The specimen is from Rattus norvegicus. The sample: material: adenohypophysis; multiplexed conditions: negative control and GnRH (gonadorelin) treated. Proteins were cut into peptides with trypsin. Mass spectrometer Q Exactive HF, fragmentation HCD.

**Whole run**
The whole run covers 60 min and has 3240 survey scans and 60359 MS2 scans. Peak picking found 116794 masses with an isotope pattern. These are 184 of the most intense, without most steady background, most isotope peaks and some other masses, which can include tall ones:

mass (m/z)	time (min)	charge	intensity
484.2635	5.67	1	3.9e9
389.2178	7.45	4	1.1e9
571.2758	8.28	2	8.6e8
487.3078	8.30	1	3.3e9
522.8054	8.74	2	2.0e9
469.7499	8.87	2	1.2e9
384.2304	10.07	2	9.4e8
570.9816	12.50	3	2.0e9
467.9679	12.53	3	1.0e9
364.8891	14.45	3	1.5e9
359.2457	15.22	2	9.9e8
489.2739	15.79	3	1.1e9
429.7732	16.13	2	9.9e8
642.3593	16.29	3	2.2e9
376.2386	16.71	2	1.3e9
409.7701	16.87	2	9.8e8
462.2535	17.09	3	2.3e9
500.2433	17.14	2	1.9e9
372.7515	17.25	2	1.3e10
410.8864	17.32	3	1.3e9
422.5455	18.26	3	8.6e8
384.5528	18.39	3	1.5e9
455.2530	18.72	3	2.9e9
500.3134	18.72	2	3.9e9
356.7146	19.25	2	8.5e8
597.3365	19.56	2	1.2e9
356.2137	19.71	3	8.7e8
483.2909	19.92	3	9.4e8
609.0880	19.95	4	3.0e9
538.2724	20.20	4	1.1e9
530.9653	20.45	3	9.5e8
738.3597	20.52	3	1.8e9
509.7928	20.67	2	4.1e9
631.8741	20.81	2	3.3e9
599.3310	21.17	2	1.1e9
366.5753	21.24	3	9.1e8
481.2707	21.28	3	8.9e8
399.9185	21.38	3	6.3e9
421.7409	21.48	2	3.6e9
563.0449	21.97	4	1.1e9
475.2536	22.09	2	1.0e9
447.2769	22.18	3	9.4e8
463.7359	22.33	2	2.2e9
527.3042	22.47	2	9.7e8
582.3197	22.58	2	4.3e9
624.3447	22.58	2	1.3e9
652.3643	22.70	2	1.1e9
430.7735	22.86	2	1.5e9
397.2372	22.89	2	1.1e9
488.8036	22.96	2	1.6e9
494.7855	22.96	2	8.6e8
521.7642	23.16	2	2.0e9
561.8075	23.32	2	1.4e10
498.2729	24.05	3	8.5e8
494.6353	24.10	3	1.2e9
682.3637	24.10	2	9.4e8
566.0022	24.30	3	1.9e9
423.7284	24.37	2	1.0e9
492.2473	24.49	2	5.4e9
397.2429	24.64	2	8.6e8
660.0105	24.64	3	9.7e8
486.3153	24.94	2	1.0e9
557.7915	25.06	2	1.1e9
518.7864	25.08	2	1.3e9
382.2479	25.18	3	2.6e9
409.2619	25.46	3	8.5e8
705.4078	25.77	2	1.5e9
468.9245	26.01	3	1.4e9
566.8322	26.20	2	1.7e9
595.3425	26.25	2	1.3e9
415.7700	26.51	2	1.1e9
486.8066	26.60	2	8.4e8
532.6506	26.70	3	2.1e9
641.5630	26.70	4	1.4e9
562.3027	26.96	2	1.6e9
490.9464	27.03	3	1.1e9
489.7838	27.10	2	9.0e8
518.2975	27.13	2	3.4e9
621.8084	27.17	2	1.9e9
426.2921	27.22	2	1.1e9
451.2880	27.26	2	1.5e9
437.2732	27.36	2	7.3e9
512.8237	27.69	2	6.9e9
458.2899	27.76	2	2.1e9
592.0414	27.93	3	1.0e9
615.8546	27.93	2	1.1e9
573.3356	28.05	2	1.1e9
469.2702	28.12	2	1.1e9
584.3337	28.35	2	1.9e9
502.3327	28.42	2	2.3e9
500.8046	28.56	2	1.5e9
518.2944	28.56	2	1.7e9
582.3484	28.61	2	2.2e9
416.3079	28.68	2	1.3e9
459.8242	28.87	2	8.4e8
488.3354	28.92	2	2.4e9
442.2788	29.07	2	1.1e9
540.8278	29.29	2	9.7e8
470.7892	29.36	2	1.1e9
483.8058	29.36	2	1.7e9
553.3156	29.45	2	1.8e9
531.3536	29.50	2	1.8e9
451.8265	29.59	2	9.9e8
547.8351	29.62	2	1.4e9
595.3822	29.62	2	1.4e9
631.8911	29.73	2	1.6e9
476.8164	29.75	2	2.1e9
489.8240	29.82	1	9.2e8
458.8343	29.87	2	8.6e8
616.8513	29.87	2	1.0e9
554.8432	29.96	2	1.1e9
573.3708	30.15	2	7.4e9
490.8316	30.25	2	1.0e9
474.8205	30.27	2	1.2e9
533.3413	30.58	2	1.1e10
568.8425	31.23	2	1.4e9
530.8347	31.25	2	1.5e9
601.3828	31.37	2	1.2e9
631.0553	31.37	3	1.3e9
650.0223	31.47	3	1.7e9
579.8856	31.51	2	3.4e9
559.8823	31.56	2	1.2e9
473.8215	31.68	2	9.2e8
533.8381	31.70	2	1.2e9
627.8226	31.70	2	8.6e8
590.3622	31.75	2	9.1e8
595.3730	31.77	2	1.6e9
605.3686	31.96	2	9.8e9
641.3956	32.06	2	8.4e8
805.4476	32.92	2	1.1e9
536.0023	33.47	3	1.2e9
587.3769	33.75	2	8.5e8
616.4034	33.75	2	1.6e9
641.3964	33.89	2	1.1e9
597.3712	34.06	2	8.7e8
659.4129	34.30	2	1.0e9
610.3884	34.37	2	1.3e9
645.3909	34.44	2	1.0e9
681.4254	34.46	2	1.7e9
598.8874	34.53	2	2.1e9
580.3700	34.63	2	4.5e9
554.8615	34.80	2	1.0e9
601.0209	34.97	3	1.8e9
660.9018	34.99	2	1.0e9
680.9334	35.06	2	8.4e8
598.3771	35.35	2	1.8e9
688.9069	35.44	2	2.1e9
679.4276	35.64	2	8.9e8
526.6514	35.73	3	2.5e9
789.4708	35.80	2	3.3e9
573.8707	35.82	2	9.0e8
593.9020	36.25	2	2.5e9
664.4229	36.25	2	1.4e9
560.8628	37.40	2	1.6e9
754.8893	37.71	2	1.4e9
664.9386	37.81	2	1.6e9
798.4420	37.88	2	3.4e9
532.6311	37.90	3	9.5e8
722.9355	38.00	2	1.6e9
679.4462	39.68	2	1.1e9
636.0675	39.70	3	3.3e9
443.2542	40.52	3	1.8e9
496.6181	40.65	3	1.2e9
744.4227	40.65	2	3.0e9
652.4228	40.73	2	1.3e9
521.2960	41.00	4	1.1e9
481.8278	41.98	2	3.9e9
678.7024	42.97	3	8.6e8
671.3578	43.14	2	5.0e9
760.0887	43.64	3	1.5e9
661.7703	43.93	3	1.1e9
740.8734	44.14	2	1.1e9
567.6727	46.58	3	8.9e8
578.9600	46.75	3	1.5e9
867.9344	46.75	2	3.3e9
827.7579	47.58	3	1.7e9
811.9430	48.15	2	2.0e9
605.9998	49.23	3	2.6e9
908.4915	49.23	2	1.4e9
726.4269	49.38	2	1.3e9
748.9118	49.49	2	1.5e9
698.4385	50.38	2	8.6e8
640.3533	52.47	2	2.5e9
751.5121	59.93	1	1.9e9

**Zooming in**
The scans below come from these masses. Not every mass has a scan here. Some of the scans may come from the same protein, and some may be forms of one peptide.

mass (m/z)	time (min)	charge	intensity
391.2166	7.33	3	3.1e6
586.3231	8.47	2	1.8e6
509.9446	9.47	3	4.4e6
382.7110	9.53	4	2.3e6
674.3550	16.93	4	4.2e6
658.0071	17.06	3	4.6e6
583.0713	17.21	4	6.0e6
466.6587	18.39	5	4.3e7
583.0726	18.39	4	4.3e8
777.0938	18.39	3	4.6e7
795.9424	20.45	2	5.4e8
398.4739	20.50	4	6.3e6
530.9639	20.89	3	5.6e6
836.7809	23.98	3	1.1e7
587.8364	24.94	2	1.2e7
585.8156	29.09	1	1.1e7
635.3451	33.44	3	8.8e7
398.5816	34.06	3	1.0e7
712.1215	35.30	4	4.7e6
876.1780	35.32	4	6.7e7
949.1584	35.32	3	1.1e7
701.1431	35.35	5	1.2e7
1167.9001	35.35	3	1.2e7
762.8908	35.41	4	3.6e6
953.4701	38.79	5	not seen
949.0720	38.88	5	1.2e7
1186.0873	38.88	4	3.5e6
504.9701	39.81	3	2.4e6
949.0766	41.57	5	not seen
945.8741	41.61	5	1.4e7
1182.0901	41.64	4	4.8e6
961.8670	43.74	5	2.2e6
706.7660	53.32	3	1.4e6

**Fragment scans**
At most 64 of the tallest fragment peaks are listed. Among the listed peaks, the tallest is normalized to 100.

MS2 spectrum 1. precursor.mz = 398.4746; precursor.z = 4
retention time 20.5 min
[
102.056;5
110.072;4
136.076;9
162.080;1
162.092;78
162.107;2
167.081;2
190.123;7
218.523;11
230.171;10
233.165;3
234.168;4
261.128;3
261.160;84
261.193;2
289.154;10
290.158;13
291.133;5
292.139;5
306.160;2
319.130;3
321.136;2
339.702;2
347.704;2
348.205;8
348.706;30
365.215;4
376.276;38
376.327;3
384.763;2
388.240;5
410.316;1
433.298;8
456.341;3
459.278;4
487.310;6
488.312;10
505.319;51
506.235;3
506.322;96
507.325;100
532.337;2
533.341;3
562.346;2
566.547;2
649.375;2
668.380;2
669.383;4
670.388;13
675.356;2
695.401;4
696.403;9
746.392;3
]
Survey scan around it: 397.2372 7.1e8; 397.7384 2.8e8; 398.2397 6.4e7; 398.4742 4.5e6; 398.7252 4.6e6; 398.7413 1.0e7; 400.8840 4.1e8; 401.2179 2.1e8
Ion assignments: 102.06 [imm E], 230.17 [whole tag], 376.28 [y1], 388.24 [b2], 433.30 [y2], 459.28 [b3], 562.35 [y3], 649.38 [y4], 675.36 [b5], 746.39 [b6]
Call: (+229.16)-TGASEAVPSEGK(+229.16)
Conf.: strong, 90%

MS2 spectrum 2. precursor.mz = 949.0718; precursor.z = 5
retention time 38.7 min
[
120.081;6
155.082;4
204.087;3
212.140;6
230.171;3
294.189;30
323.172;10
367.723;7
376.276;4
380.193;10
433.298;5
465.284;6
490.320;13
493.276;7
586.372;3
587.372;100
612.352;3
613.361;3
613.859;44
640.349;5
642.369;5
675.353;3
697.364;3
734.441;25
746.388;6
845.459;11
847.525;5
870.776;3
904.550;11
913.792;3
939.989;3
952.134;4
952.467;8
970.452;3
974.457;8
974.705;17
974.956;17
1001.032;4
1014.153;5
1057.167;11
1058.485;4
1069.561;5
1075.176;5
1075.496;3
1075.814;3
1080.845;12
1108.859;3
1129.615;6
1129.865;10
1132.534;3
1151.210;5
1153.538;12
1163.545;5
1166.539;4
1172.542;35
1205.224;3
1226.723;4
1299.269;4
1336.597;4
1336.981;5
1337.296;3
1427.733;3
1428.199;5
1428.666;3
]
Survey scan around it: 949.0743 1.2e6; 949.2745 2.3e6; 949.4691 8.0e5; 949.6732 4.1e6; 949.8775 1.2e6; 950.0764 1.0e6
Compared with scan 1, the neutral mass is about 3150.45 Da heavier. The peaks in common include that scan's b5, b6, y1 and y2.
Ion assignments: 120.08 [imm F], 155.08 [GP internal], 230.17 [whole tag], 294.19 [y4²⁺], 323.17 [PPQ internal], 367.72 [y5²⁺], 376.28 [y1], 380.19 [LEH internal], 433.30 [y2], 490.32 [y3], 493.28 [PPQGL internal], 587.37 [y4], 613.86 [y10²⁺], 640.35 [PPQGLF internal], 642.37 [y11²⁺], 675.35 [b5], 734.44 [y5], 746.39 [b6], 845.46 [b7], 847.53 [y6], 870.78 [b21³⁺], 904.55 [y7], 913.79 [b22³⁺], 952.13 [b23³⁺], 952.47 [b23³⁺ iso1], 1001.03 [b16²⁺], 1014.15 [b25³⁺], 1057.17 [b26³⁺], 1069.56 [b17²⁺], 1080.85 [b27³⁺], 1129.87 [b28³⁺], 1153.54 [b29³⁺], 1172.54 [b30³⁺]
Call: (+229.16)-TGASEAVPSEGK(+229.16)GELEHSQQEEDGEEAM(+15.99)AGPPQGLFPGGK(+229.16)
Conf.: very strong, 99%

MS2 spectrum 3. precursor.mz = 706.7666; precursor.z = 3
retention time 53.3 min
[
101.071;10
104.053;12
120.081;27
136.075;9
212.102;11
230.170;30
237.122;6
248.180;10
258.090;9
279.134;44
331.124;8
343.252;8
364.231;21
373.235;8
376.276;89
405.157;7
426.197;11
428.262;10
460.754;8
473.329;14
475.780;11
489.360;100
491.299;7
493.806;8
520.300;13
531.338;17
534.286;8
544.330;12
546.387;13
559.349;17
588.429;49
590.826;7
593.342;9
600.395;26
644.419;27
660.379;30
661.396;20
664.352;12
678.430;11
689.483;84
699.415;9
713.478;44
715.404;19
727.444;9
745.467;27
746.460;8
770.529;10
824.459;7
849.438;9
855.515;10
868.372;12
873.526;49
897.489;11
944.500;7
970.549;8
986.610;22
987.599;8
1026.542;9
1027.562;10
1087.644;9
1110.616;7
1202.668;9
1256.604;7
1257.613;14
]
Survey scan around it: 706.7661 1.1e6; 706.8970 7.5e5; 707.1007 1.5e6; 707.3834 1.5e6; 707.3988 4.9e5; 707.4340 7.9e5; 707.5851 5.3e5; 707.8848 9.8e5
Ion assignments: 101.07 [imm Q], 230.17 [whole tag], 331.12 [TDN internal], 343.25 [b1], 376.28 [y1], 489.36 [y2], 531.34 [b3], 588.43 [y3], 644.42 [b4], 689.48 [y4], 745.47 [b5], 855.52 [b6-H2O], 873.53 [b6], 986.61 [b7]
Call: (+229.16)-ITSLTQLTDNLTVLK(+229.16)
Conf.: very strong, 99%

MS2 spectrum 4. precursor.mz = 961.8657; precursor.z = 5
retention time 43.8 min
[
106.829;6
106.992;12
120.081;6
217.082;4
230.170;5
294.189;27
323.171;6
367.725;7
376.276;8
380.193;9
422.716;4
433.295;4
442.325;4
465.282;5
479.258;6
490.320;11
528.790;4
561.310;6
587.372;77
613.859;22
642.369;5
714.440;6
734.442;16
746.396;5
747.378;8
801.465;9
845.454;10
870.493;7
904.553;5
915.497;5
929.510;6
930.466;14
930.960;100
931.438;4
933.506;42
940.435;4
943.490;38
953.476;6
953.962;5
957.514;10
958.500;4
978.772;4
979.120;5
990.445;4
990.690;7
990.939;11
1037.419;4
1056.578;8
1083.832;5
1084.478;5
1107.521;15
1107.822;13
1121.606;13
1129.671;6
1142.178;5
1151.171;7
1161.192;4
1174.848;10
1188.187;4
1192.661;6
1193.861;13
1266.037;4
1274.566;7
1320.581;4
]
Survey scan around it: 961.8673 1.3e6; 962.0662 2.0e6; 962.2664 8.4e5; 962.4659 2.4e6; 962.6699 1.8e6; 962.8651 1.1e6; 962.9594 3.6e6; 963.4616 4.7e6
Ion assignments: 120.08 [imm F], 230.17 [whole tag], 294.19 [y4²⁺], 323.17 [PPQ internal], 367.73 [y5²⁺], 376.28 [y1], 380.19 [LEH internal], 433.30 [y2], 490.32 [y3], 587.37 [y4], 613.86 [y10²⁺], 642.37 [y11²⁺], 734.44 [y5], 746.40 [b6], 845.45 [b7], 904.55 [y7], 940.44 [b22³⁺], 978.77 [b23³⁺], 1083.83 [b26³⁺], 1107.52 [b27³⁺], 1129.67 [y9], 1151.17 [b28³⁺], 1174.85 [b29³⁺], 1193.86 [b30³⁺]
Call: (+229.16)-TGASEAVPS(+79.97)EGK(+229.16)GELEHSQQEEDGEEAMAGPPQGLFPGGK(+229.16)
Conf.: weak, 40%
Could also be: (+229.16)-TGASEAVPSEGK(+229.16)GELEHS(+79.97)QQEEDGEEAMAGPPQGLFPGGK(+229.16) (very weak, 35%)

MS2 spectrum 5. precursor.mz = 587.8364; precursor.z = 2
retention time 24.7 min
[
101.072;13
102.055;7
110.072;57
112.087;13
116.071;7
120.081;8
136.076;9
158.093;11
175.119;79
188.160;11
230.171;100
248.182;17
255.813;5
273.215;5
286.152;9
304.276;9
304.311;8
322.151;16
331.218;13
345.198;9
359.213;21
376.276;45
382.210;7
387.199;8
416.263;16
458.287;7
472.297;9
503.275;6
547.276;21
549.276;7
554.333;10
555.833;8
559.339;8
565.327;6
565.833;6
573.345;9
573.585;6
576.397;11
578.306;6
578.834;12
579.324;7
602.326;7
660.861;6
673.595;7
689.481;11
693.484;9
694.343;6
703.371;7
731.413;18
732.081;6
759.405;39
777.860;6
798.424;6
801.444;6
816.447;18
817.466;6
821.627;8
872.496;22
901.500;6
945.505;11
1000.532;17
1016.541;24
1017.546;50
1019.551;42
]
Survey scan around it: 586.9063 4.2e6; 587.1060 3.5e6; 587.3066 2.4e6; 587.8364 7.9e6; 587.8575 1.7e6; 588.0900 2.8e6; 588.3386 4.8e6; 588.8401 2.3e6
Ion assignments: 101.07 [imm Q], 102.06 [imm E], 112.09 [imm R-NH3], 158.09 [y1-NH3], 175.12 [y1], 230.17 [whole tag], 286.15 [y2-NH3], 331.22 [a1], 359.21 [b1], 416.26 [y3], 472.30 [b2], 573.35 [b3], 578.83 [parent-H2O²⁺], 579.32 [parent-NH3²⁺], 602.33 [y5], 703.37 [y6], 731.41 [a5], 759.41 [b5], 816.45 [y7], 872.50 [b6]
Call: (+229.16)-ELTGELQR
Conf.: very strong, 98%

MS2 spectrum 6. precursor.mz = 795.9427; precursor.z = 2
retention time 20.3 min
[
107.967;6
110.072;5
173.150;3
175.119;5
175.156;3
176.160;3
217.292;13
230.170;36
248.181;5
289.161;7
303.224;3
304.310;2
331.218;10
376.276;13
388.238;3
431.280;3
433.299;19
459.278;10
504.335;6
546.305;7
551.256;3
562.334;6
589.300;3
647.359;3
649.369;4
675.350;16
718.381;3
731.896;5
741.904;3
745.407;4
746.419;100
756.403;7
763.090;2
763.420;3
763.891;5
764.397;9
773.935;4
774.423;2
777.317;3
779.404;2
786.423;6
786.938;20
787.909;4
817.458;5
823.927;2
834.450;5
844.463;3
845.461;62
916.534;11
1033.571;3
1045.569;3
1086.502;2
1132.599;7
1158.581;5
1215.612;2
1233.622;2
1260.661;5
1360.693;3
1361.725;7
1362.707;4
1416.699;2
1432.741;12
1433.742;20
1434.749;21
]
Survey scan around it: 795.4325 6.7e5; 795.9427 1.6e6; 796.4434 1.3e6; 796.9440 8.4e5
Same neutral mass as scan 1, in a different charge state and at about the same time. Recurring here: that scan's b2, b3, b5, y1, y2, y3 and y4.
Ion assignments: 230.17 [whole tag], 303.22 [a1], 331.22 [b1], 376.28 [y1], 388.24 [b2], 431.28 [a3], 433.30 [y2], 459.28 [b3], 546.31 [b4], 562.33 [y3], 647.36 [a5], 649.37 [y4], 675.35 [b5], 746.42 [y5], 786.94 [parent-H2O²⁺], 817.46 [a7], 845.46 [b7], 916.53 [y7], 1045.57 [y8], 1132.60 [y9], 1158.58 [b10], 1215.61 [b11], 1260.66 [y11]
Call: (+229.16)-TGASEAVPSEGK(+229.16)
Conf.: moderate, 80%
Could also be: (+229.16)-TGASEVAPSEGK(+229.16) (very weak, 20%)

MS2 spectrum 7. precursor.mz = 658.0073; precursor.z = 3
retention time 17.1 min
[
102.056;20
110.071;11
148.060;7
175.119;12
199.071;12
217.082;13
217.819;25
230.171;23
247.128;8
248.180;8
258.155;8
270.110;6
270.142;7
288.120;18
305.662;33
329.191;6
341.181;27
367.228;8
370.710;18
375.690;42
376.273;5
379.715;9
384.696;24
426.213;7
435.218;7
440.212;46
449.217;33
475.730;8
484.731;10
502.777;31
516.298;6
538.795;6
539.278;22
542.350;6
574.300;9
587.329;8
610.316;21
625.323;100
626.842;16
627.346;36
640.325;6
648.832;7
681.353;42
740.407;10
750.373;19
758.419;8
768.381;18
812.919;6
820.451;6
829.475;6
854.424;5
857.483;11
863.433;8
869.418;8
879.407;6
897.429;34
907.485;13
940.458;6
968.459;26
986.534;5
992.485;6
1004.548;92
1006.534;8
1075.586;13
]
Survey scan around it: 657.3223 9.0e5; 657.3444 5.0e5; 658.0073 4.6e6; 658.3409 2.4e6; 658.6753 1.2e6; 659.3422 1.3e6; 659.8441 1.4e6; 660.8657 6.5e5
Ion assignments: 102.06 [imm E], 110.07 [imm H], 148.06 [y1], 199.07 [SE-H2O internal], 217.08 [SE internal], 230.17 [whole tag], 247.13 [y2], 270.11 [ASE-H2O internal], 270.14 [b3²⁺], 288.12 [ASE internal], 305.66 [b4²⁺], 341.18 [b5²⁺], 367.23 [b1], 375.69 [b6-H2O²⁺], 384.70 [b6²⁺], 440.21 [b7-H2O²⁺], 449.22 [b7²⁺], 475.73 [b8-H2O²⁺], 484.73 [b8²⁺], 502.78 [y7²⁺], 539.28 [b3], 542.35 [PSK(+229.16) internal], 610.32 [b4], 681.35 [b5], 750.37 [b6-H2O], 758.42 [PSK(+229.16)DT internal], 768.38 [b6], 812.92 [b12²⁺], 820.45 [y5], 854.42 [b13-H2O²⁺], 863.43 [b13²⁺], 879.41 [b7-H2O], 897.43 [b7], 907.49 [y6], 968.46 [b8], 986.53 [y7-H2O], 1004.55 [y7], 1075.59 [y8]
Call: (+229.16)-HGDAASEAPSK(+229.16)DTVE
Conf.: very strong, 99%

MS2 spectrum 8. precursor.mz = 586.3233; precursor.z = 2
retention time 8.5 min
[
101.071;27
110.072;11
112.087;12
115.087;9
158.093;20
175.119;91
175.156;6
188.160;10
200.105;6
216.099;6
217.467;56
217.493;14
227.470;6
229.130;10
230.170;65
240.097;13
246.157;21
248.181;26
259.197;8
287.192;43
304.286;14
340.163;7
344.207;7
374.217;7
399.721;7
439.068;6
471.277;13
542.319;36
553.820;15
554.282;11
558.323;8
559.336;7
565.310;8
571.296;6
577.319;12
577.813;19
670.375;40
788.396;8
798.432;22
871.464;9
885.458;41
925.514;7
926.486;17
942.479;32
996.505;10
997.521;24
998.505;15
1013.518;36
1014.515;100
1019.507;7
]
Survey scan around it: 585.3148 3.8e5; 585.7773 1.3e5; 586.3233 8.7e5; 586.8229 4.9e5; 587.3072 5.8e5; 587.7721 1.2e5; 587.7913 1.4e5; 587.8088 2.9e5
Ion assignments: 101.07 [imm Q], 112.09 [imm R-NH3], 158.09 [y1-NH3], 175.12 [y1], 200.11 [AQ internal], 229.13 [y2-NH3], 230.17 [whole tag], 246.16 [y2], 259.20 [a1], 287.19 [b1], 374.22 [y3], 471.28 [b3], 542.32 [b4], 577.32 [parent-H2O²⁺], 577.81 [parent-NH3²⁺], 670.38 [b5], 788.40 [y7], 798.43 [b6], 885.46 [y8], 926.49 [b7], 997.52 [b8]
Call: (+229.16)-GPSAQQQAR
Conf.: very strong, 99%

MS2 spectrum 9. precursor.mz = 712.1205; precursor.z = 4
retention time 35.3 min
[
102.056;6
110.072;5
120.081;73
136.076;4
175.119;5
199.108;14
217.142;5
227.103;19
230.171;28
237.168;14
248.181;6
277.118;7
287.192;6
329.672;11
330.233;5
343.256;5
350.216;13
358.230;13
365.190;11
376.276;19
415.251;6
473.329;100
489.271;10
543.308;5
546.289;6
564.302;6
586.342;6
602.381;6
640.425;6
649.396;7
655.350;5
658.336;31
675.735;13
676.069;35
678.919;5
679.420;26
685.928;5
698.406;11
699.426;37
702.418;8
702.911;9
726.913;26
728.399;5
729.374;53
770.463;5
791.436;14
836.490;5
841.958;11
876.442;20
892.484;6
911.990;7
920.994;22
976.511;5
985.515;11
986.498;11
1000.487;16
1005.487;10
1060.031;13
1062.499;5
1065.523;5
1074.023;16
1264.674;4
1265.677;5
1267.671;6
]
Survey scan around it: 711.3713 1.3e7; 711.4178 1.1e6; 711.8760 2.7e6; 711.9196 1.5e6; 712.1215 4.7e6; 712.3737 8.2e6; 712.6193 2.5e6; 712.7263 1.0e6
Ion assignments: 102.06 [imm E], 120.08 [imm F], 199.11 [PE-CO internal], 227.10 [PE internal], 230.17 [whole tag], 237.17 [y2²⁺], 277.12 [FE internal], 287.19 [b1], 350.22 [y4²⁺], 376.28 [y1], 415.25 [b2], 473.33 [y2], 543.31 [b3], 658.34 [b4], 698.41 [y10²⁺], 699.43 [y4], 726.91 [y11²⁺], 729.37 [b5], 791.44 [y12²⁺], 841.96 [y13²⁺], 876.44 [b6], 892.48 [y14²⁺], 911.99 [y15-H2O²⁺], 920.99 [y15²⁺], 976.51 [y16-H2O²⁺], 985.52 [y16²⁺], 1000.49 [b17²⁺], 1005.49 [b7], 1062.50 [b8], 1074.02 [b18²⁺]
Call: (+229.16)-GQQDAFEGTTEGPRPQAFPEPK(+229.16)
Conf.: very strong, 99%

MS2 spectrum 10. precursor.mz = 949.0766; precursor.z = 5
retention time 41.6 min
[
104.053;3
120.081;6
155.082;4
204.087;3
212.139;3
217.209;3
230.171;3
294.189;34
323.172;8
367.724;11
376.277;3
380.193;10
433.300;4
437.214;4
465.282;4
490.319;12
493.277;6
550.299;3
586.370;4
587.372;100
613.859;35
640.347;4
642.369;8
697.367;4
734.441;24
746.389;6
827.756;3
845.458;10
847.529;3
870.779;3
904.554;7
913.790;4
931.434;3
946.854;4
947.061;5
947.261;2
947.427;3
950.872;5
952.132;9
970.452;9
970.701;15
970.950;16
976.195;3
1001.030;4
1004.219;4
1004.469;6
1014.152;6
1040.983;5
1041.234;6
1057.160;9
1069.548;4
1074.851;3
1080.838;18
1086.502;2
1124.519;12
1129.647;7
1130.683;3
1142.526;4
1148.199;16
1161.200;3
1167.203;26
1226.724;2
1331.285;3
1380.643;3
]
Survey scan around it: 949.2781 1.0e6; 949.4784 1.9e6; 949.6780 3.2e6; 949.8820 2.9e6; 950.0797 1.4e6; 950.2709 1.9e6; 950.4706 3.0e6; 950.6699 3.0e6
The same precursor as scan 2, but 3 min later. The peaks in common include that scan's y4, y4²⁺, y5, y5²⁺, y6, y7, y10²⁺ and y11²⁺.
Ion assignments: 104.05 [imm M], 120.08 [imm F], 155.08 [GP internal], 230.17 [whole tag], 294.19 [y4²⁺], 323.17 [PPQ internal], 367.72 [y5²⁺], 376.28 [y1], 380.19 [LEH internal], 433.30 [y2], 490.32 [y3], 493.28 [PPQGL internal], 587.37 [y4], 613.86 [y10²⁺], 640.35 [PPQGLF internal], 642.37 [y11²⁺], 734.44 [y5], 746.39 [b6], 827.76 [b20³⁺], 845.46 [b7], 847.53 [y6], 870.78 [b21³⁺], 904.55 [y7], 913.79 [b22³⁺], 952.13 [b23³⁺], 1001.03 [b16²⁺], 1014.15 [b25³⁺], 1057.16 [b26³⁺], 1069.55 [b17²⁺], 1080.84 [b27³⁺], 1129.65 [y9], 1226.72 [y10]
Call: (+229.16)-TGASEAVPSEGK(+229.16)GELEHSQQEEDGEEAM(+15.99)AGPPQGLFPGGK(+229.16)
Conf.: strong, 90%

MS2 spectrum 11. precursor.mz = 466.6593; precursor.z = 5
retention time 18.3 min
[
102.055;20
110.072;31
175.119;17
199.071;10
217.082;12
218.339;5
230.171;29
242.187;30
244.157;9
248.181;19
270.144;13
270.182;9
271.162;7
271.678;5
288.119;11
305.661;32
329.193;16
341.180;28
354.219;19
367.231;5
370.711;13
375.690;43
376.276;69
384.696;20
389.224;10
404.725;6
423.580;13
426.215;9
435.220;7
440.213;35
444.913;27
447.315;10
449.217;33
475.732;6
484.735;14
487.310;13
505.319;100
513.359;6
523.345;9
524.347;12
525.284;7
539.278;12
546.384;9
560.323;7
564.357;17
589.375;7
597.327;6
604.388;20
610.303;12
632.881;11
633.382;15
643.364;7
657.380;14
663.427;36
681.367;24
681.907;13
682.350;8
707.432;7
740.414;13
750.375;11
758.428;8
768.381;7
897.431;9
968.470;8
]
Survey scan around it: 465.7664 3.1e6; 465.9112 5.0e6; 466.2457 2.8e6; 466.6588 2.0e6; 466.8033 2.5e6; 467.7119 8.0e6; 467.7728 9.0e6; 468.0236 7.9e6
Compared with scan 7, the neutral mass is about 357.26 Da heavier. Shared peaks include that scan's b4²⁺, b5²⁺, b6, b6²⁺, b7, b7²⁺, b8 and b8²⁺. Shifted by that mass: that scan's y1 to 505.32 (y2 here), y2 to 604.39 (y3 here).
Ion assignments: 102.06 [imm E], 110.07 [imm H], 199.07 [SE-H2O internal], 217.08 [SE internal], 230.17 [whole tag], 244.16 [y2-H2O²⁺], 270.14 [b3²⁺], 288.12 [ASE internal], 305.66 [b4²⁺], 341.18 [b5²⁺], 367.23 [b1], 375.69 [b6-H2O²⁺], 376.28 [y1], 384.70 [b6²⁺], 440.21 [b7-H2O²⁺], 449.22 [b7²⁺], 475.73 [b8-H2O²⁺], 484.74 [b8²⁺], 487.31 [y2-H2O], 505.32 [y2], 539.28 [b3], 560.32 [SK(+229.16)D internal], 604.39 [y3], 632.88 [y7²⁺], 633.38 [y7²⁺ iso1], 657.38 [PSK(+229.16)D internal], 750.38 [b6-H2O], 758.43 [PSK(+229.16)DT internal], 768.38 [b6], 897.43 [b7], 968.47 [b8]
Call: (+229.16)-HGDAASEAPSK(+229.16)DTVEK(+229.16)
Conf.: very strong, 99%

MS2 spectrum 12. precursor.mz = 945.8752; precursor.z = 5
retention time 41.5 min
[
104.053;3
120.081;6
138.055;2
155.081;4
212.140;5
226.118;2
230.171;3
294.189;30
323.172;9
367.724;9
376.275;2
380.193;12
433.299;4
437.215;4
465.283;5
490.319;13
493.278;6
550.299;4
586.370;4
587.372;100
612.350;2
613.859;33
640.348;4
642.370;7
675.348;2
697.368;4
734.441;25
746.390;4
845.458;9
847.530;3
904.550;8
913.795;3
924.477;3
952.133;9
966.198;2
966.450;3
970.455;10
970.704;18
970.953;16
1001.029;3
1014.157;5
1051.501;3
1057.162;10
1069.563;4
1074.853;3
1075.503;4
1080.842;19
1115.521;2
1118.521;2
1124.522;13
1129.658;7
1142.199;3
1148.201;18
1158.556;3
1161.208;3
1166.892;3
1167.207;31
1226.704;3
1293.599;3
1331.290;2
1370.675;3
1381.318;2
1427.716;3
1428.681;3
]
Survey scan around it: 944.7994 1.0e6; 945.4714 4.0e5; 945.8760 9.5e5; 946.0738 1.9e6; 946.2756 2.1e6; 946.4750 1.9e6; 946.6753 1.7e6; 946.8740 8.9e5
Against scan 2, the neutral mass is about 15.98 Da lighter. Shared peaks include that scan's y4, y4²⁺, y5, y5²⁺, y6, y7, y10²⁺ and y11²⁺. Moved by the same mass, divided by the ion's charge: scan 2's b28³⁺ to 1124.52, b29³⁺ to 1148.20, b30³⁺ to 1167.21.
Ion assignments: 104.05 [imm M], 120.08 [imm F], 155.08 [GP internal], 226.12 [PQ internal], 230.17 [whole tag], 294.19 [y4²⁺], 323.17 [PPQ internal], 367.72 [y5²⁺], 376.28 [y1], 380.19 [LEH internal], 433.30 [y2], 490.32 [y3], 493.28 [PPQGL internal], 587.37 [y4], 613.86 [y10²⁺], 640.35 [PPQGLF internal], 642.37 [y11²⁺], 675.35 [b5], 734.44 [y5], 746.39 [b6], 845.46 [b7], 847.53 [y6], 904.55 [y7], 913.80 [b22³⁺], 952.13 [b23³⁺], 1001.03 [b16²⁺], 1014.16 [b25³⁺], 1057.16 [b26³⁺], 1069.56 [b17²⁺], 1080.84 [b27³⁺], 1124.52 [b28³⁺], 1129.66 [y9], 1148.20 [b29³⁺], 1167.21 [b30³⁺], 1226.70 [y10], 1293.60 [b34³⁺], 1331.29 [b35³⁺], 1427.72 [b23²⁺]
Call: (+229.16)-TGASEAVPSEGK(+229.16)GELEHSQQEEDGEEAMAGPPQGLFPGGK(+229.16)
Conf.: very strong, 99%

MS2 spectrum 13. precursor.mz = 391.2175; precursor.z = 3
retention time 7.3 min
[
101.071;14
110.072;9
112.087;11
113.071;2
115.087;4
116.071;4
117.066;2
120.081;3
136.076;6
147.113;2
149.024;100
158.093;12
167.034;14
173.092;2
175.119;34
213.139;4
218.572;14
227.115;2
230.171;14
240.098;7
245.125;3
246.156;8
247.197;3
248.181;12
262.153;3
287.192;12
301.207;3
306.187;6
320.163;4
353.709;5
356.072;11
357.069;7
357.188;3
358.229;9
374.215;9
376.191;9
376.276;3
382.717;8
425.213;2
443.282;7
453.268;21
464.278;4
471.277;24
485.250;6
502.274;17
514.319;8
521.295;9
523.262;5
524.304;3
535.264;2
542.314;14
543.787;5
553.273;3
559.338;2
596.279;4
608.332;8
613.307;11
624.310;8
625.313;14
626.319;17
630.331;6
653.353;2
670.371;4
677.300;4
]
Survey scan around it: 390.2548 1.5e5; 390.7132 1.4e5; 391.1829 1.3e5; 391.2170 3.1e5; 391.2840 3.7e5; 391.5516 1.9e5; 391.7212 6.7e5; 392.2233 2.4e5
Same neutral mass as scan 8, at another charge. Recurring here: that scan's b1, b3, b4, b5, y1, y2 and y3.
Ion assignments: 101.07 [imm Q], 112.09 [imm R-NH3], 158.09 [y1-NH3], 175.12 [y1], 230.17 [whole tag], 246.16 [y2], 287.19 [b1], 357.19 [y3-NH3], 374.22 [y3], 443.28 [a3], 453.27 [b3-H2O], 471.28 [b3], 485.25 [y4-NH3], 502.27 [y4], 514.32 [a4], 524.30 [b4-H2O], 542.31 [b4], 613.31 [y5-NH3], 630.33 [y5], 670.37 [b5]
Call: (+229.16)-GPSAQQQAR
Conf.: very strong, 99%

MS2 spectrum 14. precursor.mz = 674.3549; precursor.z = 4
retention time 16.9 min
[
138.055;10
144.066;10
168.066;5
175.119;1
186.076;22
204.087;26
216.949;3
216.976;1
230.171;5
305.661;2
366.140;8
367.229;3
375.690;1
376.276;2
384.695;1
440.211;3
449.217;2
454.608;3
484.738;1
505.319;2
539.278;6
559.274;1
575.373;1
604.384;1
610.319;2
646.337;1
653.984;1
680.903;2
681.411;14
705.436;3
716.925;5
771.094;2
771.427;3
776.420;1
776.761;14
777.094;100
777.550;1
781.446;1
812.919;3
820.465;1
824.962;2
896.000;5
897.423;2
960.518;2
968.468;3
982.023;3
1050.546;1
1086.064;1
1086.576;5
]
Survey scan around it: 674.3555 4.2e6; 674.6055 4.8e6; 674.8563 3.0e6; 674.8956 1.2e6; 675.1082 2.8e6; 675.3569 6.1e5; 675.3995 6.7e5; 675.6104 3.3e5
Ion assignments: 138.06 [oxonium HexNAc fragment], 144.07 [oxonium HexNAc fragment], 168.07 [oxonium HexNAc-2H2O], 186.08 [oxonium HexNAc-H2O], 204.09 [oxonium HexNAc], 230.17 [whole tag], 305.66 [b4²⁺], 366.14 [oxonium HexHexNAc], 367.23 [b1], 375.69 [b6-H2O²⁺], 376.28 [y1], 384.70 [b6²⁺], 440.21 [b7-H2O²⁺], 449.22 [b7²⁺], 454.61 [y8³⁺], 484.74 [b8²⁺], 505.32 [y2], 539.28 [b3], 604.38 [y3], 610.32 [b4], 681.41 [y8²⁺], 705.44 [y4], 716.93 [y9²⁺], 777.09 [Y0³⁺], 781.45 [y10²⁺], 812.92 [b12²⁺], 820.47 [y5], 824.96 [y11²⁺], 896.00 [y13²⁺], 897.42 [b7], 968.47 [b8], 982.02 [y15²⁺]
Call: (+229.16)-HGDAASEAPSK(+229.16)DTVEK(+229.16) and O-linked sugar of composition HexNAc1Hex1 (+365.132 Da), position not fixed by the fragments
Conf.: strong, 90%

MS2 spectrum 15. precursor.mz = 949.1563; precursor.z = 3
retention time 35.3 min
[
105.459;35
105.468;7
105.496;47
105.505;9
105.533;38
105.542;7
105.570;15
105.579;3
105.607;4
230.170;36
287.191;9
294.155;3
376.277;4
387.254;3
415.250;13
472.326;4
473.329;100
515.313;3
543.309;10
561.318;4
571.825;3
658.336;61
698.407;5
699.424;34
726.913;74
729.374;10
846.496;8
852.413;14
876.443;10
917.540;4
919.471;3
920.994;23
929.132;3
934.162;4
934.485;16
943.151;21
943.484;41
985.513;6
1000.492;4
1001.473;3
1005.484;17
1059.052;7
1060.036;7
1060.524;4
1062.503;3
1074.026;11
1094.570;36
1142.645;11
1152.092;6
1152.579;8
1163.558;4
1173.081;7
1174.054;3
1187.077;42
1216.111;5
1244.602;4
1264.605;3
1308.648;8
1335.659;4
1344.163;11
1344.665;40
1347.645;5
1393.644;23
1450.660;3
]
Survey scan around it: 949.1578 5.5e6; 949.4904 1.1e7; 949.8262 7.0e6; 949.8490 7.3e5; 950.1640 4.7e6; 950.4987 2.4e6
Same neutral mass as scan 9, at another charge and at about the same time. Shared peaks include that scan's b18²⁺, y1, y2, y4, y10²⁺, y11²⁺, y15²⁺ and y16²⁺.
Ion assignments: 230.17 [whole tag], 287.19 [b1], 376.28 [y1], 387.25 [a2], 415.25 [b2], 473.33 [y2], 515.31 [a3], 543.31 [b3], 571.83 [y8²⁺], 658.34 [b4], 698.41 [y10²⁺], 699.42 [y4], 726.91 [y11²⁺], 729.37 [b5], 846.50 [y5], 852.41 [b14²⁺], 876.44 [b6], 917.54 [y6], 920.99 [y15²⁺], 943.15 [parent-H2O³⁺], 943.48 [parent-NH3³⁺], 985.51 [y16²⁺], 1000.49 [b17²⁺], 1005.48 [b7], 1059.05 [y17²⁺], 1062.50 [b8], 1074.03 [b18²⁺], 1094.57 [y18²⁺], 1142.65 [y8], 1152.09 [y19²⁺], 1163.56 [b9], 1187.08 [b20²⁺], 1216.11 [y20²⁺], 1264.61 [b10], 1393.64 [b11], 1450.66 [b12]
Call: (+229.16)-GQQDAFEGTTEGPRPQAFPEPK(+229.16)
Conf.: very strong, 99%

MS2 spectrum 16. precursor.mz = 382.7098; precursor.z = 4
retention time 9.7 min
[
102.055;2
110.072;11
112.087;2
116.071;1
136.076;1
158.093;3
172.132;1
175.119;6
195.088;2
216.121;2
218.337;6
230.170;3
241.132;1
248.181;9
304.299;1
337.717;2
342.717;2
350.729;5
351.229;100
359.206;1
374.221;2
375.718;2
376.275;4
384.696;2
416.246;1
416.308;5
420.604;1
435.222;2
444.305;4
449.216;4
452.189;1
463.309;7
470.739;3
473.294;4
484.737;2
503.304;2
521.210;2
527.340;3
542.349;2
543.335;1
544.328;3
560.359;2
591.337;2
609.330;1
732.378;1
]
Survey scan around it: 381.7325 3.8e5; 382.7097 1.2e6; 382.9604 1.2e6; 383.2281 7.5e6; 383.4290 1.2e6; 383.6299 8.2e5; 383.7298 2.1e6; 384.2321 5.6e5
Compared with scan 7, the neutral mass is about 444.19 Da lighter. Recurring here: scan 7's b6²⁺, b7²⁺ and b8²⁺. Shifted by that mass: that scan's y7 to 560.36 (y3 here).
Ion assignments: 102.06 [imm E], 110.07 [imm H], 230.17 [whole tag], 376.28 [y1], 384.70 [b6²⁺], 449.22 [b7²⁺], 463.31 [y2], 484.74 [b8²⁺], 542.35 [y3-H2O], 543.34 [y3-NH3], 560.36 [y3]
Call: (+229.16)-HGDAASEAPSK(+229.16)
Conf.: very strong, 99%

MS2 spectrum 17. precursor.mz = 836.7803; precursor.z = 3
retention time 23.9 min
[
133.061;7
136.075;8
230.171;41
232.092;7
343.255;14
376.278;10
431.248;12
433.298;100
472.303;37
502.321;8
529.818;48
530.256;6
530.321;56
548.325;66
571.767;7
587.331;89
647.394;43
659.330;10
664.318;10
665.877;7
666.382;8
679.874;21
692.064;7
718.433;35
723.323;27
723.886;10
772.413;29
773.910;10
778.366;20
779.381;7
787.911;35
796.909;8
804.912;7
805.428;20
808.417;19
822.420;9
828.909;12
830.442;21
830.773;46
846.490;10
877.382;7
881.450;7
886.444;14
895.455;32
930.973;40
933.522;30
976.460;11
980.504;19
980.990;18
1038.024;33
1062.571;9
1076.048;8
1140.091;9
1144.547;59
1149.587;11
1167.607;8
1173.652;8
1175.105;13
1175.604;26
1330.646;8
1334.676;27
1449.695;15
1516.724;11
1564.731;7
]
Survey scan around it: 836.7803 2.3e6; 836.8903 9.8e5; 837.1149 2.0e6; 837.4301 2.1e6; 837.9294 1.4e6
Ion assignments: 230.17 [whole tag], 343.26 [b1], 376.28 [y1], 433.30 [y2], 472.30 [b4²⁺], 529.82 [b5²⁺], 530.32 [b5²⁺ iso1], 548.33 [y3], 587.33 [b6²⁺], 647.39 [y4], 659.33 [y11-NH3²⁺], 679.87 [b8²⁺], 718.43 [y5], 787.91 [b10²⁺], 822.42 [b11-H2O²⁺], 830.44 [parent-H2O³⁺], 830.77 [parent-NH3³⁺], 846.49 [y6], 886.44 [b12-H2O²⁺], 895.46 [b12²⁺], 930.97 [b13²⁺], 933.52 [y7], 980.50 [b14²⁺], 1038.02 [b15²⁺], 1062.57 [y8], 1149.59 [y9], 1173.65 [b6], 1334.68 [y11], 1449.70 [y12], 1564.73 [y13]
Call: (+229.16)-IQK(+229.16)DDDGQSESQAVN(+0.98)GK(+229.16) selected as M+1
Conf.: strong, 90%

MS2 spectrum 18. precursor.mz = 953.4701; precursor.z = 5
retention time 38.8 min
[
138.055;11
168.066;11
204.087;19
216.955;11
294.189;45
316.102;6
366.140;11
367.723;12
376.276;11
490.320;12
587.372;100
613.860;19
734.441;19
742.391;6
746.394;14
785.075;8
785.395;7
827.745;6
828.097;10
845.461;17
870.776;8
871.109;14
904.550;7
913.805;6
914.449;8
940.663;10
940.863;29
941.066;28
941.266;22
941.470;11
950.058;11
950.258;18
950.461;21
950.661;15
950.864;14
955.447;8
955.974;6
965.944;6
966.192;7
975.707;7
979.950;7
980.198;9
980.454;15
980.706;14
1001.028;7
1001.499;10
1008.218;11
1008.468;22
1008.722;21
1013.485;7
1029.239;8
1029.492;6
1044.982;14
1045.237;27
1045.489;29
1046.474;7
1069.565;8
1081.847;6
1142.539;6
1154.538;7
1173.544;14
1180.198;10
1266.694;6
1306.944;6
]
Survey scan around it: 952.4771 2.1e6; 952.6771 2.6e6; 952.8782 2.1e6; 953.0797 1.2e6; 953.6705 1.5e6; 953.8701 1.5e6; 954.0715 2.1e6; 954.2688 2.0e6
Ion assignments: 294.19 [y4²⁺], 367.72 [y5²⁺], 376.28 [y1], 490.32 [y3], 587.37 [y4], 613.86 [y10²⁺], 734.44 [y5], 742.39 [b18³⁺], 746.39 [b6], 785.08 [b19³⁺], 845.46 [b7], 870.78 [b21³⁺], 871.11 [b21³⁺ iso1], 904.55 [y7], 913.81 [b22³⁺], 940.66 [parent-CH4SO⁵⁺], 940.86 [parent-CH4SO⁵⁺ iso1], 941.07 [parent-CH4SO⁵⁺ iso2], 941.27 [parent-CH4SO⁵⁺ iso3], 950.06 [parent-NH3⁵⁺], 950.26 [parent-NH3⁵⁺ iso1], 950.46 [parent-NH3⁵⁺ iso2], 950.66 [parent-NH3⁵⁺ iso3], 1001.03 [b16²⁺], 1045.49 [y27³⁺], 1069.57 [b17²⁺], 1266.69 [y11-NH3], 1306.94 [y33³⁺]
Call: (+229.16)-TGASEAVPSEGK(+229.16)GELEHSQQEEDGEEAM(+15.99)AGPPQGLFPGGK(+229.16), carrying a sodium ion in place of a proton (+21.982 Da) at an undetermined site
Conf.: very weak, 35%

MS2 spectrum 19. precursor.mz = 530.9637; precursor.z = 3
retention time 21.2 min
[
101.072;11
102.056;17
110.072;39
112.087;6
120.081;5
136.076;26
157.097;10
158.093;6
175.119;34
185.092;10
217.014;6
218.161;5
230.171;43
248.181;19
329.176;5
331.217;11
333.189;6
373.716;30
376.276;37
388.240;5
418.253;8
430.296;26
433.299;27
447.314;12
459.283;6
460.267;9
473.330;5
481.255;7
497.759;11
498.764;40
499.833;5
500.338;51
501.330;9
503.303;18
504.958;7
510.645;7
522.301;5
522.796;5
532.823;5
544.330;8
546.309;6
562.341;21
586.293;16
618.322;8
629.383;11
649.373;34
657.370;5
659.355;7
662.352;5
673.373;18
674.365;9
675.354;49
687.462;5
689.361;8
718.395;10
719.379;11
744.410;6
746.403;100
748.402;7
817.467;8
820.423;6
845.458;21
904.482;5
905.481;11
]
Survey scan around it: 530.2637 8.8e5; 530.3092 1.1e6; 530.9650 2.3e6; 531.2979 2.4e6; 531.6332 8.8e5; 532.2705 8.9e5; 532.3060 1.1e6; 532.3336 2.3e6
The same neutral mass as scan 1, in a different charge state. The peaks in common include scan 1's b2, b3, b5, y1, y2, y3 and y4.
Ion assignments: 102.06 [imm E], 230.17 [whole tag], 331.22 [b1], 373.72 [y5²⁺], 376.28 [y1], 388.24 [b2], 433.30 [y2], 459.28 [b3], 544.33 [y3-H2O], 546.31 [b4], 562.34 [y3], 649.37 [y4], 675.35 [b5], 817.47 [a7], 845.46 [b7]
Call: (+229.16)-TGASEAVPSEGK(+229.16)
Conf.: very strong, 99%

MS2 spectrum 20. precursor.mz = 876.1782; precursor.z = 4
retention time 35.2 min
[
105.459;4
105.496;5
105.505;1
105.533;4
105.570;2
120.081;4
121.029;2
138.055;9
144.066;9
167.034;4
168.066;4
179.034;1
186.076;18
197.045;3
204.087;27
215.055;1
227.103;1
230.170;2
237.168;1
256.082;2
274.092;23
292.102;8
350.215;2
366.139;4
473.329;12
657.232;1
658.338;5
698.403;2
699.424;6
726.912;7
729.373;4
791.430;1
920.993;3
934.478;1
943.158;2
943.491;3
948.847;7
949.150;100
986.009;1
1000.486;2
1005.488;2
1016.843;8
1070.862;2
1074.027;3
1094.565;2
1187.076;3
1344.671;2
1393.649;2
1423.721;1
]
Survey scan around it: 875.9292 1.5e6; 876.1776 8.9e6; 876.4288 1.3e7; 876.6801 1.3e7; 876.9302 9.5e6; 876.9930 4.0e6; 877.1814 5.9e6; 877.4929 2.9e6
Ion assignments: 120.08 [imm F], 138.06 [oxonium HexNAc fragment], 144.07 [oxonium HexNAc fragment], 168.07 [oxonium HexNAc-2H2O], 186.08 [oxonium HexNAc-H2O], 204.09 [oxonium HexNAc], 227.10 [PE internal], 230.17 [whole tag], 237.17 [y2²⁺], 274.09 [oxonium NeuAc-H2O], 292.10 [oxonium NeuAc], 350.22 [y4²⁺], 366.14 [oxonium HexHexNAc], 473.33 [y2], 657.23 [oxonium HexHexNAcNeuAc], 658.34 [b4], 698.40 [y10²⁺], 699.42 [y4], 726.91 [y11²⁺], 729.37 [b5], 791.43 [y12²⁺], 920.99 [y15²⁺], 949.15 [Y0³⁺], 1000.49 [b17²⁺], 1005.49 [b7], 1016.84 [Y1³⁺], 1074.03 [b18²⁺], 1094.57 [y18²⁺], 1187.08 [b20²⁺], 1393.65 [b11]
Call: (+229.16)-GQQDAFEGTTEGPRPQAFPEPK(+229.16), carrying O-linked sugar of composition HexNAc1Hex1NeuAc1 (+656.228 Da) at an undetermined site
Conf.: strong, 90%

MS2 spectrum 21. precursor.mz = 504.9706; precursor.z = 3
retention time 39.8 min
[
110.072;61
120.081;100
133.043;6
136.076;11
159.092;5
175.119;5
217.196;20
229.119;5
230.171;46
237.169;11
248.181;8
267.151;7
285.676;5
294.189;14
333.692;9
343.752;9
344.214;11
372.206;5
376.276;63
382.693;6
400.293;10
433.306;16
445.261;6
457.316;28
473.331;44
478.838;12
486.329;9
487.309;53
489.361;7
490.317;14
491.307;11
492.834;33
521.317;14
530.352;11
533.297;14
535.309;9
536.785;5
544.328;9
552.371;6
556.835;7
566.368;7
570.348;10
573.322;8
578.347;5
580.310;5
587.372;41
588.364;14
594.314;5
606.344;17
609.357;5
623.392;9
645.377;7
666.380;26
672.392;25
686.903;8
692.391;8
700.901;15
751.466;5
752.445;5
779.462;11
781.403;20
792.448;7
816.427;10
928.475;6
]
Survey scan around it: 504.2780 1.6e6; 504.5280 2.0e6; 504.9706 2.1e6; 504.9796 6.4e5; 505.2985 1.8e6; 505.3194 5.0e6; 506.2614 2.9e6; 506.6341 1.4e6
Relative to scan 12, this peptide measures about 3212.45 Da lighter. Recurring here: that scan's y1, y3, y4 and y4²⁺.
Ion assignments: 120.08 [imm F], 230.17 [whole tag], 285.68 [y4-NH3²⁺], 294.19 [y4²⁺], 376.28 [y1], 490.32 [y3], 570.35 [y4-NH3], 587.37 [y4], 609.36 [b4], 666.38 [b5], 751.47 [a6], 779.46 [b6]
Call: (+229.16)-GPPQGLFPGGK(+229.16)
Conf.: very strong, 99%

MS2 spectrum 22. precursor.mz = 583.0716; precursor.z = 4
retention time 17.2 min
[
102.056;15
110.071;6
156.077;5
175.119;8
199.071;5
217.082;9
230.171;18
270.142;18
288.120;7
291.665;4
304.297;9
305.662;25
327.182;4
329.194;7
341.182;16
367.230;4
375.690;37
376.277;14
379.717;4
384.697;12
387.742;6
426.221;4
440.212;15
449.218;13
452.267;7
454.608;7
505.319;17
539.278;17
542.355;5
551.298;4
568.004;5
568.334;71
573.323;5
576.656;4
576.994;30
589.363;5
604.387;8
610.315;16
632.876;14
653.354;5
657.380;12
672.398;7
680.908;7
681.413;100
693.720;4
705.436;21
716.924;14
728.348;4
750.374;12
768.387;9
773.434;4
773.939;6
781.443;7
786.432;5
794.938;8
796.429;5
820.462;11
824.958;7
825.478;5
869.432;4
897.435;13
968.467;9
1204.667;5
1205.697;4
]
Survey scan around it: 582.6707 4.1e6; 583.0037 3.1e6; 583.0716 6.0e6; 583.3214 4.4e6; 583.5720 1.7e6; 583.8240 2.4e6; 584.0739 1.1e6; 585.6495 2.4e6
Same neutral mass as scan 11, at another charge. The peaks in common include that scan's b6²⁺, b7, b7²⁺, b8, y1, y2, y3 and y7²⁺.
Ion assignments: 102.06 [imm E], 110.07 [imm H], 199.07 [SE-H2O internal], 217.08 [SE internal], 230.17 [whole tag], 270.14 [b3²⁺], 288.12 [ASE internal], 305.66 [b4²⁺], 341.18 [b5²⁺], 367.23 [b1], 375.69 [b6-H2O²⁺], 376.28 [y1], 384.70 [b6²⁺], 440.21 [b7-H2O²⁺], 449.22 [b7²⁺], 454.61 [y8³⁺], 505.32 [y2], 539.28 [b3], 542.36 [PSK(+229.16) internal], 589.36 [y6²⁺], 604.39 [y3], 610.32 [b4], 632.88 [y7²⁺], 657.38 [PSK(+229.16)D internal], 672.40 [y8-H2O²⁺], 681.41 [y8²⁺], 705.44 [y4], 716.92 [y9²⁺], 750.37 [b6-H2O], 768.39 [b6], 781.44 [y10²⁺], 820.46 [y5], 824.96 [y11²⁺], 869.43 [a7], 897.44 [b7], 968.47 [b8]
Call: (+229.16)-HGDAASEAPSK(+229.16)DTVEK(+229.16)
Conf.: very strong, 99%

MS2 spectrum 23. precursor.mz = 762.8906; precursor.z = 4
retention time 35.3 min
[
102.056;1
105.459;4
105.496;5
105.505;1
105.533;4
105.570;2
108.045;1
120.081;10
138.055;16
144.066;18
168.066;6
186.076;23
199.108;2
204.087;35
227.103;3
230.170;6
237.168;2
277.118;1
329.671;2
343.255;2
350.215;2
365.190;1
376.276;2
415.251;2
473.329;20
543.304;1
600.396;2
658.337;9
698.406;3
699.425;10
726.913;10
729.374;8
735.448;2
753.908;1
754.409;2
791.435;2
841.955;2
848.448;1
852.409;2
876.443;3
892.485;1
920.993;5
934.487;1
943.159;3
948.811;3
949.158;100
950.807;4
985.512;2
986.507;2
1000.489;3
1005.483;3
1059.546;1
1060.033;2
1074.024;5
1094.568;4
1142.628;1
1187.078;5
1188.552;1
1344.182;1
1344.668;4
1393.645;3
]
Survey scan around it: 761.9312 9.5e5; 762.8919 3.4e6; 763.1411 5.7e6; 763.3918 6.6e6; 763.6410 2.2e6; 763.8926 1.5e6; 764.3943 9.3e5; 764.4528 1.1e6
Ion assignments: 102.06 [imm E], 120.08 [imm F], 138.06 [oxonium HexNAc fragment], 144.07 [oxonium HexNAc fragment], 168.07 [oxonium HexNAc-2H2O], 186.08 [oxonium HexNAc-H2O], 199.11 [PE-CO internal], 204.09 [oxonium HexNAc], 227.10 [PE internal], 230.17 [whole tag], 237.17 [y2²⁺], 277.12 [FE internal], 350.22 [y4²⁺], 376.28 [y1], 415.25 [b2], 473.33 [y2], 543.30 [b3], 658.34 [b4], 698.41 [y10²⁺], 699.43 [y4], 726.91 [y11²⁺], 729.37 [b5], 791.44 [y12²⁺], 841.96 [y13²⁺], 848.45 [a6], 852.41 [b14²⁺], 876.44 [b6], 892.49 [y14²⁺], 920.99 [y15²⁺], 949.16 [Y0³⁺], 985.51 [y16²⁺], 1000.49 [b17²⁺], 1005.48 [b7], 1074.02 [b18²⁺], 1094.57 [y18²⁺], 1187.08 [b20²⁺], 1393.65 [b11]
Call: (+229.16)-GQQDAFEGTTEGPRPQAFPEPK(+229.16) plus O-linked sugar of composition HexNAc1 (+203.079 Da), site not determined
Conf.: strong, 90%

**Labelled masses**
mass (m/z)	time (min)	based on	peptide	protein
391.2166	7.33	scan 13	(+229.16)-GPSAQQQAR	Chga
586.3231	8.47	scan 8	(+229.16)-GPSAQQQAR	Chga
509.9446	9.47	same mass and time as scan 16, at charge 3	(+229.16)-HGDAASEAPSK(+229.16)	Chga
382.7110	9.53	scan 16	(+229.16)-HGDAASEAPSK(+229.16)	Chga
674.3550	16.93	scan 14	(+229.16)-HGDAASEAPSK(+229.16)DTVEK(+229.16) and O-linked sugar of composition HexNAc1Hex1 (+365.132 Da), position not fixed by the fragments	Chga
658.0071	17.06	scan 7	(+229.16)-HGDAASEAPSK(+229.16)DTVE	Chga
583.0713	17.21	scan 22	(+229.16)-HGDAASEAPSK(+229.16)DTVEK(+229.16)	Chga
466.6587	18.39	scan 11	(+229.16)-HGDAASEAPSK(+229.16)DTVEK(+229.16)	Chga
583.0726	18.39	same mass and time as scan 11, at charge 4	(+229.16)-HGDAASEAPSK(+229.16)DTVEK(+229.16)	Chga
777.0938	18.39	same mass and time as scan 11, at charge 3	(+229.16)-HGDAASEAPSK(+229.16)DTVEK(+229.16)	Chga
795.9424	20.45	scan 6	(+229.16)-TGASEAVPSEGK(+229.16) (uncertain)	Chga, if the peptide is right
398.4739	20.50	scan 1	(+229.16)-TGASEAVPSEGK(+229.16)	Chga
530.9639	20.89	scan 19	(+229.16)-TGASEAVPSEGK(+229.16)	Chga
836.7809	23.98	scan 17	(+229.16)-IQK(+229.16)DDDGQSESQAVN(+0.98)GK(+229.16) selected as M+1	Chga
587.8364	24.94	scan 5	(+229.16)-ELTGELQR	Trim32
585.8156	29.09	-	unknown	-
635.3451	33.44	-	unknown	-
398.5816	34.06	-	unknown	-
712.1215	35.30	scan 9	(+229.16)-GQQDAFEGTTEGPRPQAFPEPK(+229.16)	Chga
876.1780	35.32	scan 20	(+229.16)-GQQDAFEGTTEGPRPQAFPEPK(+229.16) and O-linked sugar of composition HexNAc1Hex1NeuAc1 (+656.228 Da), position not fixed by the fragments	Chga
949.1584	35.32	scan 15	(+229.16)-GQQDAFEGTTEGPRPQAFPEPK(+229.16)	Chga
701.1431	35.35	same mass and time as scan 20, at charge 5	(+229.16)-GQQDAFEGTTEGPRPQAFPEPK(+229.16), carrying O-linked sugar of composition HexNAc1Hex1NeuAc1 (+656.228 Da) at an undetermined site	Chga
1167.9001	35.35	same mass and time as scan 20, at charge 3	(+229.16)-GQQDAFEGTTEGPRPQAFPEPK(+229.16) plus O-linked sugar of composition HexNAc1Hex1NeuAc1 (+656.228 Da), site not determined	Chga
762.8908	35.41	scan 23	(+229.16)-GQQDAFEGTTEGPRPQAFPEPK(+229.16) with O-linked sugar of composition HexNAc1 (+203.079 Da) (unlocalised)	Chga
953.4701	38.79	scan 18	(+229.16)-TGASEAVPSEGK(+229.16)GELEHSQQEEDGEEAM(+15.99)AGPPQGLFPGGK(+229.16) with a sodium ion in place of a proton (+21.982 Da) (unlocalised) (only a guess)	Chga, if the peptide is right
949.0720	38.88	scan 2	(+229.16)-TGASEAVPSEGK(+229.16)GELEHSQQEEDGEEAM(+15.99)AGPPQGLFPGGK(+229.16)	Chga
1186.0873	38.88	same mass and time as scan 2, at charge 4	(+229.16)-TGASEAVPSEGK(+229.16)GELEHSQQEEDGEEAM(+15.99)AGPPQGLFPGGK(+229.16)	Chga
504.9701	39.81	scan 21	(+229.16)-GPPQGLFPGGK(+229.16)	Chga
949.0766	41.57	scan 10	(+229.16)-TGASEAVPSEGK(+229.16)GELEHSQQEEDGEEAM(+15.99)AGPPQGLFPGGK(+229.16)	Chga
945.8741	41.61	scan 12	(+229.16)-TGASEAVPSEGK(+229.16)GELEHSQQEEDGEEAMAGPPQGLFPGGK(+229.16)	Chga
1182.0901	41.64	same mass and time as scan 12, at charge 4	(+229.16)-TGASEAVPSEGK(+229.16)GELEHSQQEEDGEEAMAGPPQGLFPGGK(+229.16)	Chga
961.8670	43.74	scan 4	(+229.16)-TGASEAVPS(+79.97)EGK(+229.16)GELEHSQQEEDGEEAMAGPPQGLFPGGK(+229.16) (only a guess)	Chga, if the peptide is right
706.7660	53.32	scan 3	(+229.16)-ITSLTQLTDNLTVLK(+229.16)	Trim32

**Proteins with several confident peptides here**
- Scans 1, 2, 7, 8, 9, 10, 11, 12, 13, 14, 15, 16, 17, 19, 20, 21, 22 and 23: 9 peptides of Chromogranin-A (Chga, P10354). These scans cover residues 132-147, 154-175, 218-226 and 278-334 of its 466 residues. Scans 4, 6 and 18 may belong here too.
- Scans 3 and 5: 2 peptides of E3 ubiquitin-protein ligase TRIM32 (Trim32, Q66H79). These scans cover residues 71-85 and 159-166 of its 655 residues.